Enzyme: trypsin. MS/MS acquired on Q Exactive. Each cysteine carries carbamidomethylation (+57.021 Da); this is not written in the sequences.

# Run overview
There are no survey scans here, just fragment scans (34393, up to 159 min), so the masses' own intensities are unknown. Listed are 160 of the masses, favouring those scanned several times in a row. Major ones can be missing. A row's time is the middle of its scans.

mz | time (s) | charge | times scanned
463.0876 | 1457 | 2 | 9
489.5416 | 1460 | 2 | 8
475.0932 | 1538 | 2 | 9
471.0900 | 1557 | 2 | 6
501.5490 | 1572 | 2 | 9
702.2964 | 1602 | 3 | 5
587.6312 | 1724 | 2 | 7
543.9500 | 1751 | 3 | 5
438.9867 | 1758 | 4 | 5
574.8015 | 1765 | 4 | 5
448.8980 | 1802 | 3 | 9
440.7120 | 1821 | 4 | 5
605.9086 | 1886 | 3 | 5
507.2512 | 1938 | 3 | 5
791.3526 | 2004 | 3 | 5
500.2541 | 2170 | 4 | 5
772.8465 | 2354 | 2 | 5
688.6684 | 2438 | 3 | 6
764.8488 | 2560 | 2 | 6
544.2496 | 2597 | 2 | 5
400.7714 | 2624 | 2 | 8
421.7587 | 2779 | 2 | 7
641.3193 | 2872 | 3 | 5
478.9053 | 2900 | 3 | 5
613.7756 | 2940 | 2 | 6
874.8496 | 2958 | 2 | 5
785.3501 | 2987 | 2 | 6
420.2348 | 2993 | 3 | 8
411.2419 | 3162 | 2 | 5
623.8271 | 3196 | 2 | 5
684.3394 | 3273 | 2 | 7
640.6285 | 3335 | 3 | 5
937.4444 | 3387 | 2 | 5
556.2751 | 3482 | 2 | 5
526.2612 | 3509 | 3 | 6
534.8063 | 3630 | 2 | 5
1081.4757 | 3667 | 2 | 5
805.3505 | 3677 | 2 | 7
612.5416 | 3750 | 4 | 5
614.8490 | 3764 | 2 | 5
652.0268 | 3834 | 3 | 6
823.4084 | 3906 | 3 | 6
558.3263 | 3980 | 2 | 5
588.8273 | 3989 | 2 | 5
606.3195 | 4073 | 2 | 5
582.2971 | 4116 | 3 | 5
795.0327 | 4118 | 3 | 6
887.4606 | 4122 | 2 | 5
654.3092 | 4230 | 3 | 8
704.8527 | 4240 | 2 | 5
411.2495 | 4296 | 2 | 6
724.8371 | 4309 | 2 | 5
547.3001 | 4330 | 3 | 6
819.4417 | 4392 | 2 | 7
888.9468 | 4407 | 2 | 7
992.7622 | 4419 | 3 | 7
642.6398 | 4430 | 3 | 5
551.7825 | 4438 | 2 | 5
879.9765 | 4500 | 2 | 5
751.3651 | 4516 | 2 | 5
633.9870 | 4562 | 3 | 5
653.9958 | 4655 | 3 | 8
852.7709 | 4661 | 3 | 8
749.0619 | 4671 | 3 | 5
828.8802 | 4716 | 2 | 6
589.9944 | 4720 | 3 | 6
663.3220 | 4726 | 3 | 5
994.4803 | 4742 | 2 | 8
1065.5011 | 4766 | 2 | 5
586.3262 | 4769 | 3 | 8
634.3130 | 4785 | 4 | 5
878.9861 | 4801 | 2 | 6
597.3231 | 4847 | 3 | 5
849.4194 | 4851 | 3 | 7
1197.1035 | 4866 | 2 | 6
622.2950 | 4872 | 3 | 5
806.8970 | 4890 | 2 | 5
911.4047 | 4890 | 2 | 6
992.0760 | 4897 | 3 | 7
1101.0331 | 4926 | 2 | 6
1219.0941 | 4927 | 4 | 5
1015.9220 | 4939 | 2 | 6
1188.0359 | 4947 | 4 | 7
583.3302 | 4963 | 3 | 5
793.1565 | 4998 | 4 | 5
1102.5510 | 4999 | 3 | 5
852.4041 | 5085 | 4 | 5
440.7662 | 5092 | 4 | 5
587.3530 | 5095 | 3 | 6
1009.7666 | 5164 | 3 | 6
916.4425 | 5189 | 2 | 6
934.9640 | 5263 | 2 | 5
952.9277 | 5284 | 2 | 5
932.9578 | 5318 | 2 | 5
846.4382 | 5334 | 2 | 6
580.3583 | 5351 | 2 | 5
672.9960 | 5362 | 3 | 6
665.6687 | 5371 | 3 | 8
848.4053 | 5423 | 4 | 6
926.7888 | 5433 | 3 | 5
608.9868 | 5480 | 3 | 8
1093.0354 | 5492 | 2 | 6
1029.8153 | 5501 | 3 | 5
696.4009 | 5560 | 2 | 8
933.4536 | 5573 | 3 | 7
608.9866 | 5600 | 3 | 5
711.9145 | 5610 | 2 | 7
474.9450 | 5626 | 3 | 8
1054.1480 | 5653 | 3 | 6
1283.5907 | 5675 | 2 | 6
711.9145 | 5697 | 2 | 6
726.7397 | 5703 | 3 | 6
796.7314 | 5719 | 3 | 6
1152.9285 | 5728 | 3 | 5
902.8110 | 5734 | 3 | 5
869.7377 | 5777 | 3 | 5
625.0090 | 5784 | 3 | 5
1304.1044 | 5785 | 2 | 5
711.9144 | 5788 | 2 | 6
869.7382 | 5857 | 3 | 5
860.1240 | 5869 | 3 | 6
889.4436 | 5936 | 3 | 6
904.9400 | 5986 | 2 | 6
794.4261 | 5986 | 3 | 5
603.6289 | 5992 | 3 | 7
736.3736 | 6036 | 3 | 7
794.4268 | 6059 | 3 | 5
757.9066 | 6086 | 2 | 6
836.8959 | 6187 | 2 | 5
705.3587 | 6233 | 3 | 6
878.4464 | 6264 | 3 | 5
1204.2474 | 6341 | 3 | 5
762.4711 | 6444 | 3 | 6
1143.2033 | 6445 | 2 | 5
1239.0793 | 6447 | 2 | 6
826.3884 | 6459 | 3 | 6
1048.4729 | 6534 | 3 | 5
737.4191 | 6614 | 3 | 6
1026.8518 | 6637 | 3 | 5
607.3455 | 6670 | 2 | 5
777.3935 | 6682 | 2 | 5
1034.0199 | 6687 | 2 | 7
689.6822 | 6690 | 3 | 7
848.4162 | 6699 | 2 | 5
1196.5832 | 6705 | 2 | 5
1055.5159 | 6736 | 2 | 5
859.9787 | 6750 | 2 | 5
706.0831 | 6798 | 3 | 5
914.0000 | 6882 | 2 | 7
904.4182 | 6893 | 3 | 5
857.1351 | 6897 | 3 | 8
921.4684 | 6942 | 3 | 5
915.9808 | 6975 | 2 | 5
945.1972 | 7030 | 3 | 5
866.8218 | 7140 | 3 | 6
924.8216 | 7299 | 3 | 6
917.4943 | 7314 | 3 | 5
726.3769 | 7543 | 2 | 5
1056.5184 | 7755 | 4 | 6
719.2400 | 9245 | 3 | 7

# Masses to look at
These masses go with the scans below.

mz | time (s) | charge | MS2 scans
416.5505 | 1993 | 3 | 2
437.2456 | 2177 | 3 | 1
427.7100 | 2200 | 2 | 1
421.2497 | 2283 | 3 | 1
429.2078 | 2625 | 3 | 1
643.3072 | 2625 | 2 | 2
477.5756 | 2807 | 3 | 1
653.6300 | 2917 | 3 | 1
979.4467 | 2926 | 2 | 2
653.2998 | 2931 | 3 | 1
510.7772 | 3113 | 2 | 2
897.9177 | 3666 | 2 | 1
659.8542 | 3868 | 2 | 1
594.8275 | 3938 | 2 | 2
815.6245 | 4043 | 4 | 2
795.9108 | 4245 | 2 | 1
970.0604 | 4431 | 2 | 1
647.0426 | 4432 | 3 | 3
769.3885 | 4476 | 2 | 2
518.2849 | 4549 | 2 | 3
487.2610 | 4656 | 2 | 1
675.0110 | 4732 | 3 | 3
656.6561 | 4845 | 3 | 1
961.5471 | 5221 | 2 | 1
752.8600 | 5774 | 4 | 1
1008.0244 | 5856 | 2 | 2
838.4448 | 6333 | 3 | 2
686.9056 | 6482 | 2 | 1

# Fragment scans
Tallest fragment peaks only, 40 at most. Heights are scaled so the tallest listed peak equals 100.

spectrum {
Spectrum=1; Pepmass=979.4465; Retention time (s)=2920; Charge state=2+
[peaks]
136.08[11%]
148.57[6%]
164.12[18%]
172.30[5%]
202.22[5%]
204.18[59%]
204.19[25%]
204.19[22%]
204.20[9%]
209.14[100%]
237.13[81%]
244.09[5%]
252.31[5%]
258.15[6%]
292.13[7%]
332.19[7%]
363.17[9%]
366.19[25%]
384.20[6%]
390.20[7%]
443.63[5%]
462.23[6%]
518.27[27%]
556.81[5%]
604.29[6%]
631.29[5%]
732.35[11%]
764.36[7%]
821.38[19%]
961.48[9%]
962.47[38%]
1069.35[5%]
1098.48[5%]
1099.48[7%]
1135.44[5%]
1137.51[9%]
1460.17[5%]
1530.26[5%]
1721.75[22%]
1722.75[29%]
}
Assigned peaks: 390.20 (y3) | 764.36 (y6) | 821.38 (y7) | 1098.48 (y10) | 1721.75 (y15) | 237.13 (b2) | 384.20 (b3) | 604.29 (b5) | 732.35 (b6) | 1137.51 (b10) | 258.15 (y2-H2O) | 366.19 (b3-H2O) | 209.14 (a2) | 244.09 (NE internal) | 292.13 (YQ internal) | 136.08 (Y immonium) | 1099.48 (y10 isotope) | 1722.75 (y15 isotope)
Putative peptide: HVFGYQQGGYGPNYNEK
Reliability: 99%

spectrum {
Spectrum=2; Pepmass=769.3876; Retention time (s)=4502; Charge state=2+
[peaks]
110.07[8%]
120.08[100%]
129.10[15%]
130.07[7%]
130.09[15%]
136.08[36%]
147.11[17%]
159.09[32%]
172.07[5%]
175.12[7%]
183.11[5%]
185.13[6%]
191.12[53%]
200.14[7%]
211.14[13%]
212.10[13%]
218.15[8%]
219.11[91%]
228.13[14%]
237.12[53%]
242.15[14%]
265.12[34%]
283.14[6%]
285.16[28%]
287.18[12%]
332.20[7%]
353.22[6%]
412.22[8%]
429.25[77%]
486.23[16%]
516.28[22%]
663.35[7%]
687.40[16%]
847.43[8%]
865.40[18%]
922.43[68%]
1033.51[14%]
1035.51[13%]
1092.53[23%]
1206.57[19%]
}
Assigned peaks: 147.11 (y1) | 218.15 (y2) | 429.25 (y4) | 516.28 (y5) | 663.35 (y6) | 865.40 (y8) | 922.43 (y9) | 1035.51 (y10) | 1092.53 (y11) | 219.11 (b2) | 332.20 (b3) | 1206.57 (b12) | 129.10 (y1-H2O) | 130.09 (y1-NH3) | 200.14 (y2-H2O) | 412.22 (y4-NH3) | 486.23 (b5-NH3) | 191.12 (a2) | 172.07 (NG internal) | 185.13 (AL internal) | 212.10 (PN internal) | 228.13 (LN internal) | 283.14 (PNA internal) | 285.16 (LNG internal) | 120.08 (F immonium)
Putative peptide: FALNGLGSN[Deamidated]FSPNAK
Reliability: 95%

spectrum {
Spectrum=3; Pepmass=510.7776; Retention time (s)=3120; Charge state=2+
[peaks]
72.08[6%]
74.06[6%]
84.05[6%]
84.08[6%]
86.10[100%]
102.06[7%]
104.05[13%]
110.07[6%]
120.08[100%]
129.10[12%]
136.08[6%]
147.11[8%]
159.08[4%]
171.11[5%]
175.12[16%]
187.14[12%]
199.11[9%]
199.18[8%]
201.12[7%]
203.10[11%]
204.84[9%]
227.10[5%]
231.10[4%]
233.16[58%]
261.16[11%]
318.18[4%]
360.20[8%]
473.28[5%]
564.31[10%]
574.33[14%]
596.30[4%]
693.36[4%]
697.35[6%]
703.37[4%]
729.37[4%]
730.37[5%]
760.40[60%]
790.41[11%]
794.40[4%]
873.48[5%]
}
Assigned peaks: 175.12 (y1) | 360.20 (y3) | 473.28 (y4) | 574.33 (y5) | 703.37 (y6) | 760.40 (y7) | 873.48 (y8) | 261.16 (b2) | 318.18 (b3) | 233.16 (a2) | 171.11 (LG internal) | 203.10 (ET-CO internal) | 231.10 (ET internal) | 74.06 (T immonium) | 84.05 (E-H2O immonium) | 86.10 (L/I immonium) | 102.06 (E immonium) | 120.08 (F immonium)
Putative peptide: FLGETIGQR
Reliability: 99%

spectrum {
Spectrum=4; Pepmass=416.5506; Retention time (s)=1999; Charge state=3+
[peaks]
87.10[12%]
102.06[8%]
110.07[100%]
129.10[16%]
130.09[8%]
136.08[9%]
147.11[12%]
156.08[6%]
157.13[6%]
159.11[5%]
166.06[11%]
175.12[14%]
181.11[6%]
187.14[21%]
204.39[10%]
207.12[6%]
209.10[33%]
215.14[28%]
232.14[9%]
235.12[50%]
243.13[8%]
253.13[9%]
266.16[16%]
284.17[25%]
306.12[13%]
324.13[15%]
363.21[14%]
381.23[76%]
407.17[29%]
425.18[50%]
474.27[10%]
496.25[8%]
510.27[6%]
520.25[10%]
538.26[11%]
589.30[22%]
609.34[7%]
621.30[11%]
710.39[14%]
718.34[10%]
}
Assigned peaks: 147.11 (y1) | 284.17 (y2) | 381.23 (y3) | 496.25 (y4) | 609.34 (y5) | 710.39 (y6) | 209.10 (b2) | 324.13 (b3) | 425.18 (b4) | 538.26 (b5) | 129.10 (y1-H2O) | 130.09 (y1-NH3) | 266.16 (y2-H2O) | 363.21 (y3-H2O) | 306.12 (b3-H2O) | 407.17 (b4-H2O) | 520.25 (b5-H2O) | 621.30 (b6-H2O) | 181.11 (a2) | 510.27 (a5) | 187.14 (TI-CO internal) | 207.12 (PH-CO internal) | 215.14 (TI internal) | 235.12 (PH internal) | 110.07 (H immonium)
Putative peptide: HADTITLDPHK
Reliability: 99%

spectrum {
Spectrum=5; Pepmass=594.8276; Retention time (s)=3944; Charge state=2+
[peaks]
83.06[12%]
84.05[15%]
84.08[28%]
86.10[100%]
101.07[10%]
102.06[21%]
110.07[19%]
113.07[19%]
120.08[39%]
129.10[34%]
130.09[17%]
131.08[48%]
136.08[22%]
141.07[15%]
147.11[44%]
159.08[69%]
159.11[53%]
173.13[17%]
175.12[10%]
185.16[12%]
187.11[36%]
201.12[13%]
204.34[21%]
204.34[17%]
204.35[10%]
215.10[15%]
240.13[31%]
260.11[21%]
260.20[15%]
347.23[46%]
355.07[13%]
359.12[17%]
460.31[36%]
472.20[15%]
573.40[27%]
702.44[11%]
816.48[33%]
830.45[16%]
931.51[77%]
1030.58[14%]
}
Assigned peaks: 147.11 (y1) | 260.20 (y2) | 347.23 (y3) | 460.31 (y4) | 573.40 (y5) | 702.44 (y6) | 816.48 (y7) | 931.51 (y8) | 1030.58 (y9) | 159.08 (b2) | 129.10 (y1-H2O) | 130.09 (y1-NH3) | 141.07 (b2-H2O) | 240.13 (b3-H2O) | 131.08 (a2) | 159.11 (SV-CO internal) | 173.13 (LS-CO internal) | 187.11 (SV internal) | 201.12 (LS internal) | 215.10 (VD internal) | 359.12 (DNE internal) | 472.20 (DNEI internal) | 84.05 (E-H2O immonium) | 84.08 (K-NH3 immonium) | 86.10 (L/I immonium) | 102.06 (E immonium)
Putative peptide: ASVDNEILSLK
Reliability: 99%

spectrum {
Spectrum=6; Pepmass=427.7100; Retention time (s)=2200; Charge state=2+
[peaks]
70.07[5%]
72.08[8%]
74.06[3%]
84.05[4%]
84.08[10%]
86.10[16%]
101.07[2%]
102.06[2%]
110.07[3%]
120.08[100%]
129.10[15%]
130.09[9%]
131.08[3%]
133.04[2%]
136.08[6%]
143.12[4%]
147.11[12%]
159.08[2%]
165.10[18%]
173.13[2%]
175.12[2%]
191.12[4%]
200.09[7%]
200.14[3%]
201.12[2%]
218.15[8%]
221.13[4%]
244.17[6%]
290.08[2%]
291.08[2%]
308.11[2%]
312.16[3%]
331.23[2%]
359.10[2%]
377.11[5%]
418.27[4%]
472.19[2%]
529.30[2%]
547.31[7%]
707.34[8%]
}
Assigned peaks: 147.11 (y1) | 218.15 (y2) | 331.23 (y3) | 418.27 (y4) | 547.31 (y5) | 707.34 (y6) | 308.11 (b2) | 129.10 (y1-H2O) | 130.09 (y1-NH3) | 200.14 (y2-H2O) | 201.12 (y2-NH3) | 529.30 (y5-H2O) | 290.08 (CE internal) | 359.10 (CES-H2O internal) | 377.11 (CES internal) | 84.05 (E-H2O immonium) | 84.08 (K-NH3 immonium) | 86.10 (L/I immonium) | 102.06 (E immonium) | 120.08 (F immonium) | 133.04 (C(cam) immonium)
Putative peptide: FCESLAK
Reliability: 95%

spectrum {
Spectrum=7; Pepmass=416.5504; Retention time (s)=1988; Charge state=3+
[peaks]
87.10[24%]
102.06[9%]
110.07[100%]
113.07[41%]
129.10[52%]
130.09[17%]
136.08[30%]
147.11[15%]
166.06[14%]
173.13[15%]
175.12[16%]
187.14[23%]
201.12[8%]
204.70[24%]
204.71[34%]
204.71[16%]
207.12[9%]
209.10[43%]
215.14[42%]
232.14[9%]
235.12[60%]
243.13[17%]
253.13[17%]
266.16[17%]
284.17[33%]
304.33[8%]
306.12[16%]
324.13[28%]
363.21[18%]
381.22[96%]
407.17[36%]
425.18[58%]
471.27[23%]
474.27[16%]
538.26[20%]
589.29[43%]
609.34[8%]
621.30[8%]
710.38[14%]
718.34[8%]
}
The same precursor as scan 4 and at about the same time. Shared peaks include scan 4's b3, b4, b5, y1, y2, y3, y5 and y6.
Assigned peaks: 147.11 (y1) | 284.17 (y2) | 381.22 (y3) | 609.34 (y5) | 710.38 (y6) | 209.10 (b2) | 324.13 (b3) | 425.18 (b4) | 538.26 (b5) | 129.10 (y1-H2O) | 130.09 (y1-NH3) | 266.16 (y2-H2O) | 363.21 (y3-H2O) | 306.12 (b3-H2O) | 407.17 (b4-H2O) | 621.30 (b6-H2O) | 187.14 (TI-CO internal) | 207.12 (PH-CO internal) | 215.14 (TI internal) | 235.12 (PH internal) | 110.07 (H immonium)
Putative peptide: HADTITLDPHK
Reliability: 99%

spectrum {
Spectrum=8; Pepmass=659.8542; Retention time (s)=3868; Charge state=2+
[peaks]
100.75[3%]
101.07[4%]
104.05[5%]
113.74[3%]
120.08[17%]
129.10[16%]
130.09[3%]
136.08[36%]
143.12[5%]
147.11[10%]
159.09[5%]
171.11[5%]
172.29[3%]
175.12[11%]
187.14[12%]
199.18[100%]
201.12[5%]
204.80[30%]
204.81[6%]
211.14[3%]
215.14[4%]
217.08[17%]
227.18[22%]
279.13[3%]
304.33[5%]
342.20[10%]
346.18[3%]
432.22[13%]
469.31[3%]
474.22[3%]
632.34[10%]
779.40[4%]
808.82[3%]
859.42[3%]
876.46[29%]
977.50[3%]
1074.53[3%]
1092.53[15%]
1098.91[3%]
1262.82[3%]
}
Assigned peaks: 147.11 (y1) | 432.22 (y4) | 632.34 (y6) | 779.40 (y7) | 876.46 (y8) | 977.50 (y9) | 1092.53 (y10) | 227.18 (b2) | 342.20 (b3) | 129.10 (y1-H2O) | 130.09 (y1-NH3) | 859.42 (y8-NH3) | 1074.53 (y10-H2O) | 199.18 (a2) | 201.12 (TV internal) | 217.08 (DT internal) | 346.18 (TPF internal) | 120.08 (F immonium)
Putative peptide: LIDTPFTVNGNK
Reliability: 99%

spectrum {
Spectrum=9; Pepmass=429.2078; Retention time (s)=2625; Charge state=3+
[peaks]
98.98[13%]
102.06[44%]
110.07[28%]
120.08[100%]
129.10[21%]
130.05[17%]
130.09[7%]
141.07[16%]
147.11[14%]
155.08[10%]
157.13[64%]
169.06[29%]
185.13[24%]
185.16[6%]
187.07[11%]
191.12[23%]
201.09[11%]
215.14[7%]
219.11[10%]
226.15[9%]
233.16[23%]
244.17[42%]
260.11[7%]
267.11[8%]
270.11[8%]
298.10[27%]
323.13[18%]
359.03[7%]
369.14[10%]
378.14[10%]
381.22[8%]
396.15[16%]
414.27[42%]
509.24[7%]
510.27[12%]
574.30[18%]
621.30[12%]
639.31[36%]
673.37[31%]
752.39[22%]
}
Assigned peaks: 147.11 (y1) | 244.17 (y2) | 381.22 (y3) | 191.12 (y3++) | 510.27 (y4) | 639.31 (y5) | 752.39 (y6) | 187.07 (b2) | 129.10 (y1-H2O) | 130.09 (y1-NH3) | 226.15 (y2-H2O) | 621.30 (y5-H2O) | 169.06 (b2-H2O) | 298.10 (b3-H2O) | 369.14 (b4-H2O) | 102.06 (a1) | 201.09 (EA internal) | 219.11 (AF internal) | 267.11 (EH internal) | 378.14 (EEH-H2O internal) | 396.15 (EEH internal) | 509.24 (LEEH internal) | 110.07 (H immonium) | 120.08 (F immonium)
Putative peptide: EGEAFLEEHPK
Reliability: 99%

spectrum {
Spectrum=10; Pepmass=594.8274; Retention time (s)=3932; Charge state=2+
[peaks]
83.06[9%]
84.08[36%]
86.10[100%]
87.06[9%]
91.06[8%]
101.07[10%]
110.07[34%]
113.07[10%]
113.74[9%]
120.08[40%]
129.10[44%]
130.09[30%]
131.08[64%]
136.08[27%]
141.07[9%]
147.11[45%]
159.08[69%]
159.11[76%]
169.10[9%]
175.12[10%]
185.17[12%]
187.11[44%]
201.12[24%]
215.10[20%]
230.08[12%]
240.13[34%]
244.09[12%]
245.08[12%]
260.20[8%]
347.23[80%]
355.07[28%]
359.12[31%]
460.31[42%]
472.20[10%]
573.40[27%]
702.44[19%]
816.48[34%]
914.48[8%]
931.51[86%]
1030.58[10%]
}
The same precursor as scan 5 and at about the same time. Recurring here: scan 5's y2, y3, y4, y5, y6, y7, y8 and y9.
Assigned peaks: 147.11 (y1) | 260.20 (y2) | 347.23 (y3) | 460.31 (y4) | 573.40 (y5) | 702.44 (y6) | 816.48 (y7) | 931.51 (y8) | 1030.58 (y9) | 159.08 (b2) | 129.10 (y1-H2O) | 130.09 (y1-NH3) | 914.48 (y8-NH3) | 141.07 (b2-H2O) | 240.13 (b3-H2O) | 131.08 (a2) | 159.11 (SV-CO internal) | 169.10 (SV-H2O internal) | 187.11 (SV internal) | 201.12 (LS internal) | 215.10 (VD internal) | 230.08 (DN internal) | 244.09 (NE internal) | 359.12 (DNE internal) | 472.20 (DNEI internal) | 84.08 (K-NH3 immonium) | 86.10 (L/I immonium) | 87.06 (N immonium)
Putative peptide: ASVDNEILSLK
Reliability: 99%

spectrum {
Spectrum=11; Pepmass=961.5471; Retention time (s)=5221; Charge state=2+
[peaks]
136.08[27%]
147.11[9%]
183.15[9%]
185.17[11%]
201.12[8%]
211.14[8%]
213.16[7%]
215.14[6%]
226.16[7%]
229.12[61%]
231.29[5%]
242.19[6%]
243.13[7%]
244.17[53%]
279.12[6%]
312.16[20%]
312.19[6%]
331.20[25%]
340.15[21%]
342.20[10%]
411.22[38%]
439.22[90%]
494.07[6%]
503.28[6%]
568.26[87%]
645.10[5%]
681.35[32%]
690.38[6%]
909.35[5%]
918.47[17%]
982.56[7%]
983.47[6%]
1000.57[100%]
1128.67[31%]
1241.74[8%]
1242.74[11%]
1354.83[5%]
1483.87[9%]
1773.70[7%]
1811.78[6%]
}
Assigned peaks: 147.11 (y1) | 244.17 (y2) | 331.20 (y3) | 503.28 (y5) | 1000.57 (y10) | 1128.67 (y11) | 1241.74 (y12) | 1354.83 (y13) | 1483.87 (y14) | 340.15 (b3) | 439.22 (b4) | 568.26 (b5) | 681.35 (b6) | 226.16 (y2-H2O) | 982.56 (y10-H2O) | 312.16 (a3) | 411.22 (a4) | 185.17 (IV-CO internal) | 201.12 (IS internal) | 213.16 (IV internal) | 215.14 (TI internal) | 229.12 (DI internal) | 242.19 (IK internal) | 243.13 (EI internal) | 312.19 (PTI internal) | 342.20 (IVE internal) | 1242.74 (y12 isotope)
Putative peptide: [Gln->pyro-Glu]-QDIVEIIKPTISVTASPK
Reliability: 99%

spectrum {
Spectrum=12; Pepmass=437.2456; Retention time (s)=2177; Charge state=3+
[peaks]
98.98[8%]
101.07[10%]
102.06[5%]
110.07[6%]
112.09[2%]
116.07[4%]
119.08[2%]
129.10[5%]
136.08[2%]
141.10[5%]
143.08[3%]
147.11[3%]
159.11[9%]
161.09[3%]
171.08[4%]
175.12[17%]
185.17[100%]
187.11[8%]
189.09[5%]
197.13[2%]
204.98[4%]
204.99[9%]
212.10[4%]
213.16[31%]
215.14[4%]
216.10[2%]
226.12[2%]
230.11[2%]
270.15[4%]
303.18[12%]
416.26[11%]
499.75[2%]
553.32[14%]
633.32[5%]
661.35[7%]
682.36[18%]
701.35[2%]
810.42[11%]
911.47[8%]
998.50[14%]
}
Assigned peaks: 175.12 (y1) | 303.18 (y2) | 416.26 (y3) | 553.32 (y4) | 682.36 (y5) | 810.42 (y6) | 911.47 (y7) | 998.50 (y8) | 499.75 (y8++) | 213.16 (b2) | 185.17 (a2) | 159.11 (VS-CO internal) | 161.09 (ST-CO internal) | 171.08 (ST-H2O internal) | 187.11 (VS internal) | 189.09 (ST internal) | 212.10 (TQ-H2O internal) | 230.11 (TQ internal) | 101.07 (Q immonium) | 102.06 (E immonium) | 110.07 (H immonium) | 112.09 (R-NH3 immonium)
Putative peptide: VLVSTQEHIQR
Reliability: 99%

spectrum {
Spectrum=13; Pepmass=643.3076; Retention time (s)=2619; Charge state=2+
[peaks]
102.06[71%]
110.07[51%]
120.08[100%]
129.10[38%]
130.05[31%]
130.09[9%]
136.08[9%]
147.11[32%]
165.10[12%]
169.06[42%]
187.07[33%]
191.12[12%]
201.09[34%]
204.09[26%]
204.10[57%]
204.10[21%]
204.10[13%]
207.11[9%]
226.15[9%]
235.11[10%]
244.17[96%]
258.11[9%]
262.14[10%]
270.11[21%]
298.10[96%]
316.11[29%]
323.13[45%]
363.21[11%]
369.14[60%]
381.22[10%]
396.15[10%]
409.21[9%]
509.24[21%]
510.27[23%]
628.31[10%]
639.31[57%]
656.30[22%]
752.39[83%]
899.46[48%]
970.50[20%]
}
Same neutral mass as scan 9, in a different charge state and at about the same time. Shared peaks include that scan's b2, y1, y2, y3, y4, y5 and y6.
Assigned peaks: 147.11 (y1) | 244.17 (y2) | 381.22 (y3) | 510.27 (y4) | 639.31 (y5) | 752.39 (y6) | 899.46 (y7) | 970.50 (y8) | 187.07 (b2) | 316.11 (b3) | 129.10 (y1-H2O) | 130.09 (y1-NH3) | 226.15 (y2-H2O) | 363.21 (y3-H2O) | 169.06 (b2-H2O) | 298.10 (b3-H2O) | 369.14 (b4-H2O) | 102.06 (a1) | 201.09 (EA internal) | 258.11 (GEA internal) | 396.15 (EEH internal) | 509.24 (LEEH internal) | 110.07 (H immonium) | 120.08 (F immonium)
Putative peptide: EGEAFLEEHPK
Reliability: 99%

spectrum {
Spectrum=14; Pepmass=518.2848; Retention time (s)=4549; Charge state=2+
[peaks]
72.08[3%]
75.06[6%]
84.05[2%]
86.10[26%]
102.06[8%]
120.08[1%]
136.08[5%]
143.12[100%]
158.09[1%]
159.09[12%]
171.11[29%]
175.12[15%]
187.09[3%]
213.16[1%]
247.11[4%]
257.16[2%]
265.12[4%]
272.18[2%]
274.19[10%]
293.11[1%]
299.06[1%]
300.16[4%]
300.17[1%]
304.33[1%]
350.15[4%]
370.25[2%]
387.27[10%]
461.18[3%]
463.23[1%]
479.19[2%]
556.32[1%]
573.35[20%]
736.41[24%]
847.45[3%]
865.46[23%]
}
Assigned peaks: 175.12 (y1) | 274.19 (y2) | 387.27 (y3) | 573.35 (y4) | 736.41 (y5) | 865.46 (y6) | 171.11 (b2) | 300.16 (b3) | 158.09 (y1-NH3) | 257.16 (y2-NH3) | 370.25 (y3-NH3) | 556.32 (y4-NH3) | 847.45 (y6-H2O) | 143.12 (a2) | 213.16 (IV internal) | 265.12 (EY-CO internal) | 272.18 (WI-CO internal) | 293.11 (EY internal) | 300.17 (WI internal) | 350.15 (YW internal) | 461.18 (EYW-H2O internal) | 463.23 (YWI internal) | 479.19 (EYW internal) | 72.08 (V immonium) | 84.05 (E-H2O immonium) | 86.10 (L/I immonium) | 102.06 (E immonium) | 136.08 (Y immonium) | 159.09 (W immonium)
Putative peptide: GIEYWIVR
Reliability: 99%

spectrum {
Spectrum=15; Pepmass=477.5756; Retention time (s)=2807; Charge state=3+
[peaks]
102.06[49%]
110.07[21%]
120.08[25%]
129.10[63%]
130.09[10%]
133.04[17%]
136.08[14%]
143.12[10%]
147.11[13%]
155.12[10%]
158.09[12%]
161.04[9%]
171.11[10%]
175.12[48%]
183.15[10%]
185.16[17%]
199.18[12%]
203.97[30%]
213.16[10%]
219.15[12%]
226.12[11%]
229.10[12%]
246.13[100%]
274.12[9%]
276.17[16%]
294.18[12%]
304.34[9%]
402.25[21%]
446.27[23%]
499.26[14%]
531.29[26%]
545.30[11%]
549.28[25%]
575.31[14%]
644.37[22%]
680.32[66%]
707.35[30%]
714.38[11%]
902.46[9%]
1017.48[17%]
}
Assigned peaks: 175.12 (y1) | 402.25 (y3) | 531.29 (y4) | 644.37 (y5) | 902.46 (y7) | 1017.48 (y8) | 171.11 (b2) | 158.09 (y1-NH3) | 143.12 (a2) | 102.06 (E immonium)
Putative peptide: IGDKDEELENLR
Reliability: 99%

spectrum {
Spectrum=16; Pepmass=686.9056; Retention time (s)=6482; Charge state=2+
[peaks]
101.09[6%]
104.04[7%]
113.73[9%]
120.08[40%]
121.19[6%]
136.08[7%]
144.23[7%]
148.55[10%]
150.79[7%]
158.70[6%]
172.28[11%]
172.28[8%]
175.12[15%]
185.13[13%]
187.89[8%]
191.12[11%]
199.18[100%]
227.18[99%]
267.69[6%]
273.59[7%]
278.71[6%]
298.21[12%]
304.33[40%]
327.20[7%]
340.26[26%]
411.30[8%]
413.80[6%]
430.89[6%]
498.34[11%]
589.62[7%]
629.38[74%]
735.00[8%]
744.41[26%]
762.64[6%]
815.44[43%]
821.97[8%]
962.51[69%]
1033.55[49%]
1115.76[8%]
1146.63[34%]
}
Assigned peaks: 175.12 (y1) | 498.34 (y4) | 629.38 (y5) | 744.41 (y6) | 815.44 (y7) | 962.51 (y8) | 1033.55 (y9) | 1146.63 (y10) | 227.18 (b2) | 340.26 (b3) | 411.30 (b4) | 199.18 (a2) | 185.13 (LA internal) | 298.21 (LLA internal) | 120.08 (F immonium)
Putative peptide: LLLAFADMPLLR
Reliability: 99%

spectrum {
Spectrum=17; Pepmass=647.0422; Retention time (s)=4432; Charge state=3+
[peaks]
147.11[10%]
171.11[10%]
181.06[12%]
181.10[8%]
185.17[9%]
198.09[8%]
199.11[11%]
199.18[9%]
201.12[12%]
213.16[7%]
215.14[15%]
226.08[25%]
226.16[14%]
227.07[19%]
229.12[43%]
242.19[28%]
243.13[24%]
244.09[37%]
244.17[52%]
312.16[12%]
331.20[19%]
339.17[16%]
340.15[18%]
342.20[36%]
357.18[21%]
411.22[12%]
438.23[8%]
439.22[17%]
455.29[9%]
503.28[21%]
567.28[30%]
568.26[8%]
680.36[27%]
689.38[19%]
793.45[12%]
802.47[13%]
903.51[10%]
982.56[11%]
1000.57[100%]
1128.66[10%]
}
Against scan 11, the neutral mass is about 17.03 Da heavier. The peaks in common include scan 11's y1, y2, y3, y5, y10 and y11. Moved by the same mass: that scan's b3 to 357.18.
Assigned peaks: 147.11 (y1) | 244.17 (y2) | 331.20 (y3) | 503.28 (y5) | 689.38 (y7) | 802.47 (y8) | 903.51 (y9) | 1000.57 (y10) | 1128.66 (y11) | 244.09 (b2) | 357.18 (b3) | 226.16 (y2-H2O) | 982.56 (y10-H2O) | 226.08 (b2-H2O) | 227.07 (b2-NH3) | 339.17 (b3-H2O) | 340.15 (b3-NH3) | 438.23 (b4-H2O) | 439.22 (b4-NH3) | 567.28 (b5-H2O) | 568.26 (b5-NH3) | 680.36 (b6-H2O) | 793.45 (b7-H2O) | 171.11 (PT-CO internal) | 181.10 (PT-H2O internal) | 185.17 (IV-CO internal) | 199.11 (PT internal) | 201.12 (IS internal) | 213.16 (IV internal) | 215.14 (TI internal) | 229.12 (DI internal) | 242.19 (IK internal) | 243.13 (EI internal) | 342.20 (IVE internal) | 455.29 (IVEI internal)
Putative peptide: QDIVEIIKPTISVTASPK
Reliability: 99%

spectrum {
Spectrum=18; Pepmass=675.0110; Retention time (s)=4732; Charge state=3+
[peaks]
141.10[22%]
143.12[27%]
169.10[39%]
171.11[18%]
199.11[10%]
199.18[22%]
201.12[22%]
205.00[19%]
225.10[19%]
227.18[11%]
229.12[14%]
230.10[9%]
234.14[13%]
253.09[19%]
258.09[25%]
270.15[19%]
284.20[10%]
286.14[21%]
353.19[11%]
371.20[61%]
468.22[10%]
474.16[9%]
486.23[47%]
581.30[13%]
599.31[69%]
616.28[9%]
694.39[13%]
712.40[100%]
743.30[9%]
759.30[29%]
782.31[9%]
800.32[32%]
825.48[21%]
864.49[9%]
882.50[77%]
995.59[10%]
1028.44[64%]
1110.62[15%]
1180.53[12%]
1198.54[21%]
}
Assigned peaks: 234.14 (y2) | 371.20 (y3) | 486.23 (y4) | 599.31 (y5) | 712.40 (y6) | 825.48 (y7) | 882.50 (y8) | 995.59 (y9) | 1110.62 (y10) | 169.10 (b2) | 270.15 (b3) | 743.30 (b7) | 800.32 (b8) | 1028.44 (b10) | 1198.54 (b12) | 353.19 (y3-H2O) | 468.22 (y4-H2O) | 581.30 (y5-H2O) | 694.39 (y6-H2O) | 864.49 (y8-H2O) | 782.31 (b8-H2O) | 1180.53 (b12-H2O) | 141.10 (a2) | 143.12 (GI-CO internal) | 171.11 (GI internal) | 199.11 (PT internal) | 199.18 (II-CO internal) | 201.12 (ID-CO internal) | 225.10 (HS internal) | 227.18 (II internal) | 229.12 (ID internal) | 230.10 (PC-CO internal) | 253.09 (DH internal) | 258.09 (PC internal) | 284.20 (LGI internal) | 286.14 (GID internal) | 474.16 (PCSE internal)
Putative peptide: APTPCSEGIDLGIIIDHSK
Reliability: 75%

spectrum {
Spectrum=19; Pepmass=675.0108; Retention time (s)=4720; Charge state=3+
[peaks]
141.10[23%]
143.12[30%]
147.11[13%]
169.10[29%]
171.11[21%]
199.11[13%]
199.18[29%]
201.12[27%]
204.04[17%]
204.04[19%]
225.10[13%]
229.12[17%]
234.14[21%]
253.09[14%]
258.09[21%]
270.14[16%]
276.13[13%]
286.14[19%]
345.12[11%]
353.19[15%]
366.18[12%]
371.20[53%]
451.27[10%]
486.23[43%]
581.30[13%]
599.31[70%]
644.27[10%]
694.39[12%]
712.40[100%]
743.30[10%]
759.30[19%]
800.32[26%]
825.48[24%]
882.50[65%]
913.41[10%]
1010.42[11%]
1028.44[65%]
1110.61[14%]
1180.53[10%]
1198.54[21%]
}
Assigned peaks: 147.11 (y1) | 234.14 (y2) | 371.20 (y3) | 486.23 (y4) | 599.31 (y5) | 712.40 (y6) | 825.48 (y7) | 882.50 (y8) | 1110.61 (y10) | 169.10 (b2) | 270.14 (b3) | 743.30 (b7) | 800.32 (b8) | 913.41 (b9) | 1028.44 (b10) | 1198.54 (b12) | 353.19 (y3-H2O) | 581.30 (y5-H2O) | 694.39 (y6-H2O) | 1010.42 (b10-H2O) | 1180.53 (b12-H2O) | 141.10 (a2) | 143.12 (GI-CO internal) | 171.11 (GI internal) | 199.11 (PT internal) | 201.12 (ID-CO internal) | 225.10 (HS internal) | 229.12 (ID internal) | 253.09 (DH internal) | 258.09 (PC internal) | 286.14 (GID internal) | 345.12 (PCS internal) | 366.18 (IDH internal) | 644.27 (PCSEGI internal)
Putative peptide: APTPCSEGIDLGIIIDHSK
Reliability: 75%

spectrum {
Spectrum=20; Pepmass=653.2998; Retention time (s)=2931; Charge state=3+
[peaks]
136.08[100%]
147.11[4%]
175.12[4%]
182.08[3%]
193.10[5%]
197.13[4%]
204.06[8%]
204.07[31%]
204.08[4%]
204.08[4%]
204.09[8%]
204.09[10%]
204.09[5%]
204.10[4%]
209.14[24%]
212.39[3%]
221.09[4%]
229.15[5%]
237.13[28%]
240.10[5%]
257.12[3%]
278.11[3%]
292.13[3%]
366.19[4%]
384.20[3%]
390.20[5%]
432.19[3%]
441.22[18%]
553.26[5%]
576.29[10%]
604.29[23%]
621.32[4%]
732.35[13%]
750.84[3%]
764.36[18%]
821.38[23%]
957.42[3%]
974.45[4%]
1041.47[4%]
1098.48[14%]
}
Same neutral mass as scan 1, in a different charge state and at about the same time. The peaks in common include scan 1's b2, b3, b5, b6, y3, y6, y7 and y10.
Assigned peaks: 147.11 (y1) | 390.20 (y3) | 553.26 (y4) | 764.36 (y6) | 821.38 (y7) | 1041.47 (y9) | 1098.48 (y10) | 237.13 (b2) | 384.20 (b3) | 441.22 (b4) | 604.29 (b5) | 732.35 (b6) | 974.45 (b9) | 366.19 (b3-H2O) | 957.42 (b9-NH3) | 209.14 (a2) | 576.29 (a5) | 193.10 (GY-CO internal) | 221.09 (GY internal) | 257.12 (QQ internal) | 278.11 (NY internal) | 292.13 (YQ internal) | 432.19 (YGPN internal) | 136.08 (Y immonium)
Putative peptide: HVFGYQQGGYGPNYNEK
Reliability: 99%

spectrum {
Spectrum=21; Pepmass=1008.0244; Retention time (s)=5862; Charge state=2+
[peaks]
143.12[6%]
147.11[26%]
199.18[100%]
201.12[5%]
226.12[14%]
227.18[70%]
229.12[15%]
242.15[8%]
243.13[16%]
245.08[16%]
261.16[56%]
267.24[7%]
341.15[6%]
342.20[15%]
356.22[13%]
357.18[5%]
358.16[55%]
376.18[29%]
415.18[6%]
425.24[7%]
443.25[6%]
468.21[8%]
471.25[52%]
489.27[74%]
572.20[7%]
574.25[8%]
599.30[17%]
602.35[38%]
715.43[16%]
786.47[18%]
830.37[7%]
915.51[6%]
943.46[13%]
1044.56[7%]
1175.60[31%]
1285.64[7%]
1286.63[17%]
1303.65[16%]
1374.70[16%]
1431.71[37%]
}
Assigned peaks: 147.11 (y1) | 261.16 (y2) | 376.18 (y3) | 489.27 (y4) | 602.35 (y5) | 715.43 (y6) | 786.47 (y7) | 915.51 (y8) | 1044.56 (y9) | 1175.60 (y10) | 1303.65 (y11) | 1374.70 (y12) | 1431.71 (y13) | 227.18 (b2) | 356.22 (b3) | 471.25 (b4) | 1285.64 (y11-H2O) | 1286.63 (y11-NH3) | 199.18 (a2) | 443.25 (a4) | 201.12 (DL-CO internal) | 229.12 (DL internal) | 242.15 (LGA internal) | 243.13 (LE internal) | 245.08 (ED internal) | 342.20 (ILD internal) | 357.18 (DLGA internal) | 358.16 (LED internal) | 415.18 (EDLG internal)
Putative peptide: ILEDLGAQMEEALILDNK
Reliability: 99%

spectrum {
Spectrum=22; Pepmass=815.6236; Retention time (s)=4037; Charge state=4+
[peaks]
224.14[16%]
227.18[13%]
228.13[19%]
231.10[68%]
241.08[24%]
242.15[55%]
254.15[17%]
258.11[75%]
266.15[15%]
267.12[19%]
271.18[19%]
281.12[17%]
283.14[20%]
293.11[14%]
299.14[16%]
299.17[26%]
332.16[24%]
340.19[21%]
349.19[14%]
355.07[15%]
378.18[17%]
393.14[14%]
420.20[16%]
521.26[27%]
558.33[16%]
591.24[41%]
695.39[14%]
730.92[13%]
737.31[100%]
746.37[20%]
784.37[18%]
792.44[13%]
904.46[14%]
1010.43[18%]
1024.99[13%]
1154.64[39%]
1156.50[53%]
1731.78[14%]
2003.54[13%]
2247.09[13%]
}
Assigned peaks: no assignments
Putative peptide: none found

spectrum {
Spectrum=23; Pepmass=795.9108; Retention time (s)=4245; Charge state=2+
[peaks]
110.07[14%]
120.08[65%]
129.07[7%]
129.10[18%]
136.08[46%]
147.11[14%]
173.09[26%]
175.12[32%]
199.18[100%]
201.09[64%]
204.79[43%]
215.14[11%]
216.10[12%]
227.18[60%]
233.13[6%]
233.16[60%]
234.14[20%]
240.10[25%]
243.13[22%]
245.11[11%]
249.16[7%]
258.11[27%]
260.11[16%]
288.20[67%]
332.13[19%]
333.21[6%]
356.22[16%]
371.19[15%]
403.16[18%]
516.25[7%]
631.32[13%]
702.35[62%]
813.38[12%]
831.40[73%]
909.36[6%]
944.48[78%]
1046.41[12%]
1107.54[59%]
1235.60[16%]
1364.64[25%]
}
Assigned peaks: 175.12 (y1) | 288.20 (y2) | 631.32 (y5) | 702.35 (y6) | 831.40 (y7) | 944.48 (y8) | 1107.54 (y9) | 1235.60 (y10) | 1364.64 (y11) | 227.18 (b2) | 356.22 (b3) | 813.38 (y7-H2O) | 199.18 (a2) | 173.09 (EA-CO internal) | 201.09 (EA internal) | 215.14 (LE-CO internal) | 240.10 (EQ-H2O internal) | 243.13 (LE internal) | 258.11 (EQ internal) | 371.19 (LEQ internal) | 136.08 (Y immonium)
Putative peptide: LLEQYLEANNDIR
Reliability: 99%

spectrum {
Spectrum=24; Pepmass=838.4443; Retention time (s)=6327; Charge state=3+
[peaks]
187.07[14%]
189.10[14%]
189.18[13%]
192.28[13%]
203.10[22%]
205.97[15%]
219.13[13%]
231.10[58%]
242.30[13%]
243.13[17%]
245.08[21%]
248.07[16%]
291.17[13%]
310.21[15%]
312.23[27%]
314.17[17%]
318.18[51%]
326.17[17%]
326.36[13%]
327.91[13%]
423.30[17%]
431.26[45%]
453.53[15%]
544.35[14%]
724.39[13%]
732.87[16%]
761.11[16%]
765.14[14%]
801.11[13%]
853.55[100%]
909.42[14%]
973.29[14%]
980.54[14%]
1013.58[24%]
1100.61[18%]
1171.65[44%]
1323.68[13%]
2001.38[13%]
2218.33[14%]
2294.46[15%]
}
Assigned peaks: 318.18 (y3) | 431.26 (y4) | 544.35 (y5) | 853.55 (y8) | 1013.58 (y9) | 1100.61 (y10) | 1171.65 (y11) | 231.10 (b2) | 326.17 (b3-H2O) | 203.10 (a2) | 187.07 (AD internal) | 243.13 (EL internal) | 245.08 (DE internal) | 248.07 (SC internal) | 310.21 (PVL internal) | 423.30 (PVLL internal)
Putative peptide: TELESLLADEQLASCPVLLLGNK
Reliability: 90%

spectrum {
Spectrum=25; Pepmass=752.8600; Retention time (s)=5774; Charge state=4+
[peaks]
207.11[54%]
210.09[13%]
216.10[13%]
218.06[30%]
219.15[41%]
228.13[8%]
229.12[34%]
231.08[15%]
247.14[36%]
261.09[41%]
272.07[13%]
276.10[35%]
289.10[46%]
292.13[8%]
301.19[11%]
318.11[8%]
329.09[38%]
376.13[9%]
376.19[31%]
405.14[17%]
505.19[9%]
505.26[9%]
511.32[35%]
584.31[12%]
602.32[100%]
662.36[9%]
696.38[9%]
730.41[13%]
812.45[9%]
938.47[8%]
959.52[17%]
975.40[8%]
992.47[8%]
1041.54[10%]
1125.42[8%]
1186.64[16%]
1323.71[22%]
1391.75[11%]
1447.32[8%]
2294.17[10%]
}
Assigned peaks: 505.26 (y4) | 602.32 (y5) | 730.41 (y6) | 959.52 (y8) | 1186.64 (y10) | 1323.71 (y11) | 662.36 (y11++) | 276.10 (b3) | 405.14 (b4) | 584.31 (y5-H2O) | 216.10 (GAS internal) | 289.10 (CGA internal) | 292.13 (SFG internal) | 318.11 (GME internal) | 376.13 (CGAS internal)
Putative peptide: SGMECGASFGEMLDLVHNITQKPTQEK via the M+1 peak
Reliability: 90%

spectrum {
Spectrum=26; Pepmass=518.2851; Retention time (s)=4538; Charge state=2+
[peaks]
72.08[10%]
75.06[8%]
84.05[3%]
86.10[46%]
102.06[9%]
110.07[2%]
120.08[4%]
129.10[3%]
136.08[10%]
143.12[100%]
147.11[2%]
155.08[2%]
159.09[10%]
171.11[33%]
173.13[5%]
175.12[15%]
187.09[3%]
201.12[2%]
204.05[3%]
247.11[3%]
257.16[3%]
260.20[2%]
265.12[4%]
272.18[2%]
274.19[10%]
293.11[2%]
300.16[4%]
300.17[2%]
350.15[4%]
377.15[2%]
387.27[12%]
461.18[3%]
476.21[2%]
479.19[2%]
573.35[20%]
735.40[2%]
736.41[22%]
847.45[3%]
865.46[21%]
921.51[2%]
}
The same precursor as scan 14 and at about the same time. Shared peaks include that scan's b2, b3, y1, y2, y3, y4, y5 and y6.
Assigned peaks: 175.12 (y1) | 274.19 (y2) | 387.27 (y3) | 573.35 (y4) | 736.41 (y5) | 865.46 (y6) | 171.11 (b2) | 300.16 (b3) | 257.16 (y2-NH3) | 847.45 (y6-H2O) | 143.12 (a2) | 265.12 (EY-CO internal) | 272.18 (WI-CO internal) | 293.11 (EY internal) | 300.17 (WI internal) | 350.15 (YW internal) | 461.18 (EYW-H2O internal) | 479.19 (EYW internal) | 72.08 (V immonium) | 84.05 (E-H2O immonium) | 86.10 (L/I immonium) | 102.06 (E immonium) | 136.08 (Y immonium) | 159.09 (W immonium)
Putative peptide: GIEYWIVR
Reliability: 99%

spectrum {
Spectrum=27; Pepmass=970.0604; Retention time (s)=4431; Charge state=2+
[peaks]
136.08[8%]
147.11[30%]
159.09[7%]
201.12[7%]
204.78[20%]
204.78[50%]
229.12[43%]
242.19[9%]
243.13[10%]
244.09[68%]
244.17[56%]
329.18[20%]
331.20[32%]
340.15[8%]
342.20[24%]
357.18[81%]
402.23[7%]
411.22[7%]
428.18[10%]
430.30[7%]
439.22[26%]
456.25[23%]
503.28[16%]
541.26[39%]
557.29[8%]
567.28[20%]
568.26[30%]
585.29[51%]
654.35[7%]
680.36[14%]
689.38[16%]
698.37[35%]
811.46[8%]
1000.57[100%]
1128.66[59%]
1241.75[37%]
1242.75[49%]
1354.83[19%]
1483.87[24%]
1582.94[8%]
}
The same neutral mass as scan 17, at another charge and at about the same time. Recurring here: that scan's b3, y1, y2, y3, y5, y7, y10 and y11.
Assigned peaks: 147.11 (y1) | 244.17 (y2) | 331.20 (y3) | 402.23 (y4) | 503.28 (y5) | 689.38 (y7) | 1000.57 (y10) | 1128.66 (y11) | 1241.75 (y12) | 1354.83 (y13) | 1483.87 (y14) | 1582.94 (y15) | 244.09 (b2) | 357.18 (b3) | 456.25 (b4) | 585.29 (b5) | 698.37 (b6) | 811.46 (b7) | 340.15 (b3-NH3) | 439.22 (b4-NH3) | 567.28 (b5-H2O) | 568.26 (b5-NH3) | 680.36 (b6-H2O) | 329.18 (a3) | 557.29 (a5) | 201.12 (IS internal) | 229.12 (DI internal) | 242.19 (IK internal) | 243.13 (EI internal) | 342.20 (IVE internal) | 1242.75 (y12 isotope)
Putative peptide: QDIVEIIKPTISVTASPK
Reliability: 99%

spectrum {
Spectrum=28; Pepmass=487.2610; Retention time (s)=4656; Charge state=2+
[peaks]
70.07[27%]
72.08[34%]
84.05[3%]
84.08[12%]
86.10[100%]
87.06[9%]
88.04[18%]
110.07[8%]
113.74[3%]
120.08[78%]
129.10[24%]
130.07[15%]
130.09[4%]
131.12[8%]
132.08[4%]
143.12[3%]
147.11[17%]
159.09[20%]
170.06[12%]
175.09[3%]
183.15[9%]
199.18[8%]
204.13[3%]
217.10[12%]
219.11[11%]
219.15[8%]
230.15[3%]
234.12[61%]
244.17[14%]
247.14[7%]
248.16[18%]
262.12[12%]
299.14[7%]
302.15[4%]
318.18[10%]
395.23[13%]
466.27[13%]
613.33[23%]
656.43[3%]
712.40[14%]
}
Assigned peaks: 147.11 (y1) | 248.16 (y2) | 395.23 (y3) | 466.27 (y4) | 613.33 (y5) | 712.40 (y6) | 262.12 (b2) | 129.10 (y1-H2O) | 130.09 (y1-NH3) | 230.15 (y2-H2O) | 87.06 (a1) | 234.12 (a2) | 219.11 (FA internal) | 219.15 (FV-CO internal) | 247.14 (FV internal) | 318.18 (VFA internal) | 72.08 (V immonium) | 84.08 (K-NH3 immonium) | 120.08 (F immonium)
Putative peptide: NFVFAFTK
Reliability: 99%

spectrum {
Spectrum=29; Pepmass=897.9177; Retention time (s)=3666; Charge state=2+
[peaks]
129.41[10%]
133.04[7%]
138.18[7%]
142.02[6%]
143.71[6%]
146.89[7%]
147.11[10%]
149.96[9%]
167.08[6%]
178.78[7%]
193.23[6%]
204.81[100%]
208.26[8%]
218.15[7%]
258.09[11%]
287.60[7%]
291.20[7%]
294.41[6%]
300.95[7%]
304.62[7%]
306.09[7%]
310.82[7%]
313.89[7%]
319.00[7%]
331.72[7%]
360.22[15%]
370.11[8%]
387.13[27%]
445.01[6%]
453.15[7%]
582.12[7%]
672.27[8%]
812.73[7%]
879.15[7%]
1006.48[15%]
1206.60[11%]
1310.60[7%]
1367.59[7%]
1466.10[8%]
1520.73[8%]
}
Assigned peaks: 147.11 (y1) | 218.15 (y2) | 360.22 (y4) | 1006.48 (y10) | 1206.60 (y12) | 258.09 (b2) | 387.13 (b3) | 672.27 (b6-H2O) | 133.04 (a1)
Putative peptide: CPETTTVEMESAVAAAK
Reliability: 90%

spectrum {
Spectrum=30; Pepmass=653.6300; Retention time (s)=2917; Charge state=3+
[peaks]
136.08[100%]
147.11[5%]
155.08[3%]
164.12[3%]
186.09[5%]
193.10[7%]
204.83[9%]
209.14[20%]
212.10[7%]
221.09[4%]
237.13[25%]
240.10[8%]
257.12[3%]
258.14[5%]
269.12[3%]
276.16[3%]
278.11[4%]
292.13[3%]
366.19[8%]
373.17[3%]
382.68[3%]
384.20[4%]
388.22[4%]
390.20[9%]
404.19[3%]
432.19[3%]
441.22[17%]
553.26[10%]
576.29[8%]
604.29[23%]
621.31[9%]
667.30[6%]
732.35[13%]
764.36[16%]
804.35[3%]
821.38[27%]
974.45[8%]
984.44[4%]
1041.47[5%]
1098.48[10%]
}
Assigned peaks: 147.11 (y1) | 276.16 (y2) | 390.20 (y3) | 553.26 (y4) | 667.30 (y5) | 764.36 (y6) | 382.68 (y6++) | 821.38 (y7) | 984.44 (y8) | 1041.47 (y9) | 1098.48 (y10) | 237.13 (b2) | 384.20 (b3) | 441.22 (b4) | 604.29 (b5) | 732.35 (b6) | 974.45 (b9) | 258.14 (y2-H2O) | 373.17 (y3-NH3) | 804.35 (y7-NH3) | 366.19 (b3-H2O) | 209.14 (a2) | 576.29 (a5) | 155.08 (GP internal) | 186.09 (QG internal) | 193.10 (GY-CO internal) | 212.10 (PN internal) | 221.09 (GY internal) | 257.12 (QQ internal) | 269.12 (GPN internal) | 278.11 (NY internal) | 292.13 (YQ internal) | 432.19 (YGPN internal) | 136.08 (Y immonium)
Putative peptide: HVFGYQQGGYGPNYNEK via the M+1 peak
Reliability: 85%

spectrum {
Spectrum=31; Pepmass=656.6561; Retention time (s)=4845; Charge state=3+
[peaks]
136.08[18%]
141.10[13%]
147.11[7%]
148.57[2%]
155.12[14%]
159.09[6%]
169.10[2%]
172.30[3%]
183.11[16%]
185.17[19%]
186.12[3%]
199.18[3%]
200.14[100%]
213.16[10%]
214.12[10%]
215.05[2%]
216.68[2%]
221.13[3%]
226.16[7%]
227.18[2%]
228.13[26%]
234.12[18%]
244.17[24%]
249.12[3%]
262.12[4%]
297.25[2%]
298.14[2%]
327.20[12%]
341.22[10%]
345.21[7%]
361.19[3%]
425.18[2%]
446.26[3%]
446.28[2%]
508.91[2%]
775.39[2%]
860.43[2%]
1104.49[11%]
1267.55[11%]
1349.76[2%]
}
Assigned peaks: 147.11 (y1) | 244.17 (y2) | 345.21 (y3) | 446.26 (y4) | 860.43 (y7) | 1104.49 (y9) | 1267.55 (y10) | 228.13 (b2) | 341.22 (b3) | 226.16 (y2-H2O) | 327.20 (y3-H2O) | 200.14 (a2) | 185.17 (LV-CO internal) | 186.12 (VN-CO internal) | 199.18 (IL-CO internal) | 213.16 (LV internal) | 214.12 (VN internal) | 227.18 (IL internal) | 234.12 (NF-CO internal) | 262.12 (NF internal) | 361.19 (VNF internal) | 425.18 (NFY internal) | 136.08 (Y immonium)
Putative peptide: NILVNFYDEYNHTTPK
Reliability: 99%

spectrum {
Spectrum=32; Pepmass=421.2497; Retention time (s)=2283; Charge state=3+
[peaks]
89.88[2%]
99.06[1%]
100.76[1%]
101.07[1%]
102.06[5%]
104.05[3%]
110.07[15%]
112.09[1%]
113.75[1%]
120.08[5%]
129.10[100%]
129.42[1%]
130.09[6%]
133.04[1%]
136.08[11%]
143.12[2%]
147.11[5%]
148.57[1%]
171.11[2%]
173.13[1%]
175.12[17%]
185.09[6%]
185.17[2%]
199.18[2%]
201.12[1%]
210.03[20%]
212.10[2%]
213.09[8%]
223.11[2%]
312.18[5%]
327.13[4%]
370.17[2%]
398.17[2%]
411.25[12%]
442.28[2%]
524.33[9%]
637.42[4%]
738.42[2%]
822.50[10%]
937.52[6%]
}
Assigned peaks: 175.12 (y1) | 312.18 (y2) | 411.25 (y3) | 524.33 (y4) | 637.42 (y5) | 822.50 (y8) | 937.52 (y9) | 738.42 (b8) | 327.13 (PDGG internal) | 398.17 (PDGGA internal) | 110.07 (H immonium) | 112.09 (R-NH3 immonium)
Putative peptide: VKPDGGALLVHR
Reliability: 95%

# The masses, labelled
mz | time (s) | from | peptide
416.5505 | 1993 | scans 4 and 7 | HADTITLDPHK
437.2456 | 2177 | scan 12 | VLVSTQEHIQR
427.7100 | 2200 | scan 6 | FCESLAK
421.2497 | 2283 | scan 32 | VKPDGGALLVHR
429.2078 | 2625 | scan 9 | EGEAFLEEHPK
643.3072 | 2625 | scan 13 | EGEAFLEEHPK
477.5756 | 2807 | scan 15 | IGDKDEELENLR
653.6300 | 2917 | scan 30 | HVFGYQQGGYGPNYNEK via the M+1 peak
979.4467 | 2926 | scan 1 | HVFGYQQGGYGPNYNEK
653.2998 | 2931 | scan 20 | HVFGYQQGGYGPNYNEK
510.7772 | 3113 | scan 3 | FLGETIGQR
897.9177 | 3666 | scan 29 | CPETTTVEMESAVAAAK
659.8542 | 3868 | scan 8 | LIDTPFTVNGNK
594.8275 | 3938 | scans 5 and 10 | ASVDNEILSLK
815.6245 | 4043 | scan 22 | not assigned
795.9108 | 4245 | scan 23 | LLEQYLEANNDIR
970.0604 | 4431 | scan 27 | QDIVEIIKPTISVTASPK
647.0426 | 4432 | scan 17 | QDIVEIIKPTISVTASPK
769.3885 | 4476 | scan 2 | FALNGLGSN[Deamidated]FSPNAK
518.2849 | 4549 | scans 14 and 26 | GIEYWIVR
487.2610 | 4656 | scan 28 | NFVFAFTK
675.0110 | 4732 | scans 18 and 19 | APTPCSEGIDLGIIIDHSK (uncertain)
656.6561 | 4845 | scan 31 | NILVNFYDEYNHTTPK
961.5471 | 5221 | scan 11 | [Gln->pyro-Glu]-QDIVEIIKPTISVTASPK
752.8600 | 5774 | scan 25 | SGMECGASFGEMLDLVHNITQKPTQEK via the M+1 peak
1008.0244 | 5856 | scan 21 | ILEDLGAQMEEALILDNK
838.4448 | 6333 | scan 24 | TELESLLADEQLASCPVLLLGNK
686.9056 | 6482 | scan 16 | LLLAFADMPLLR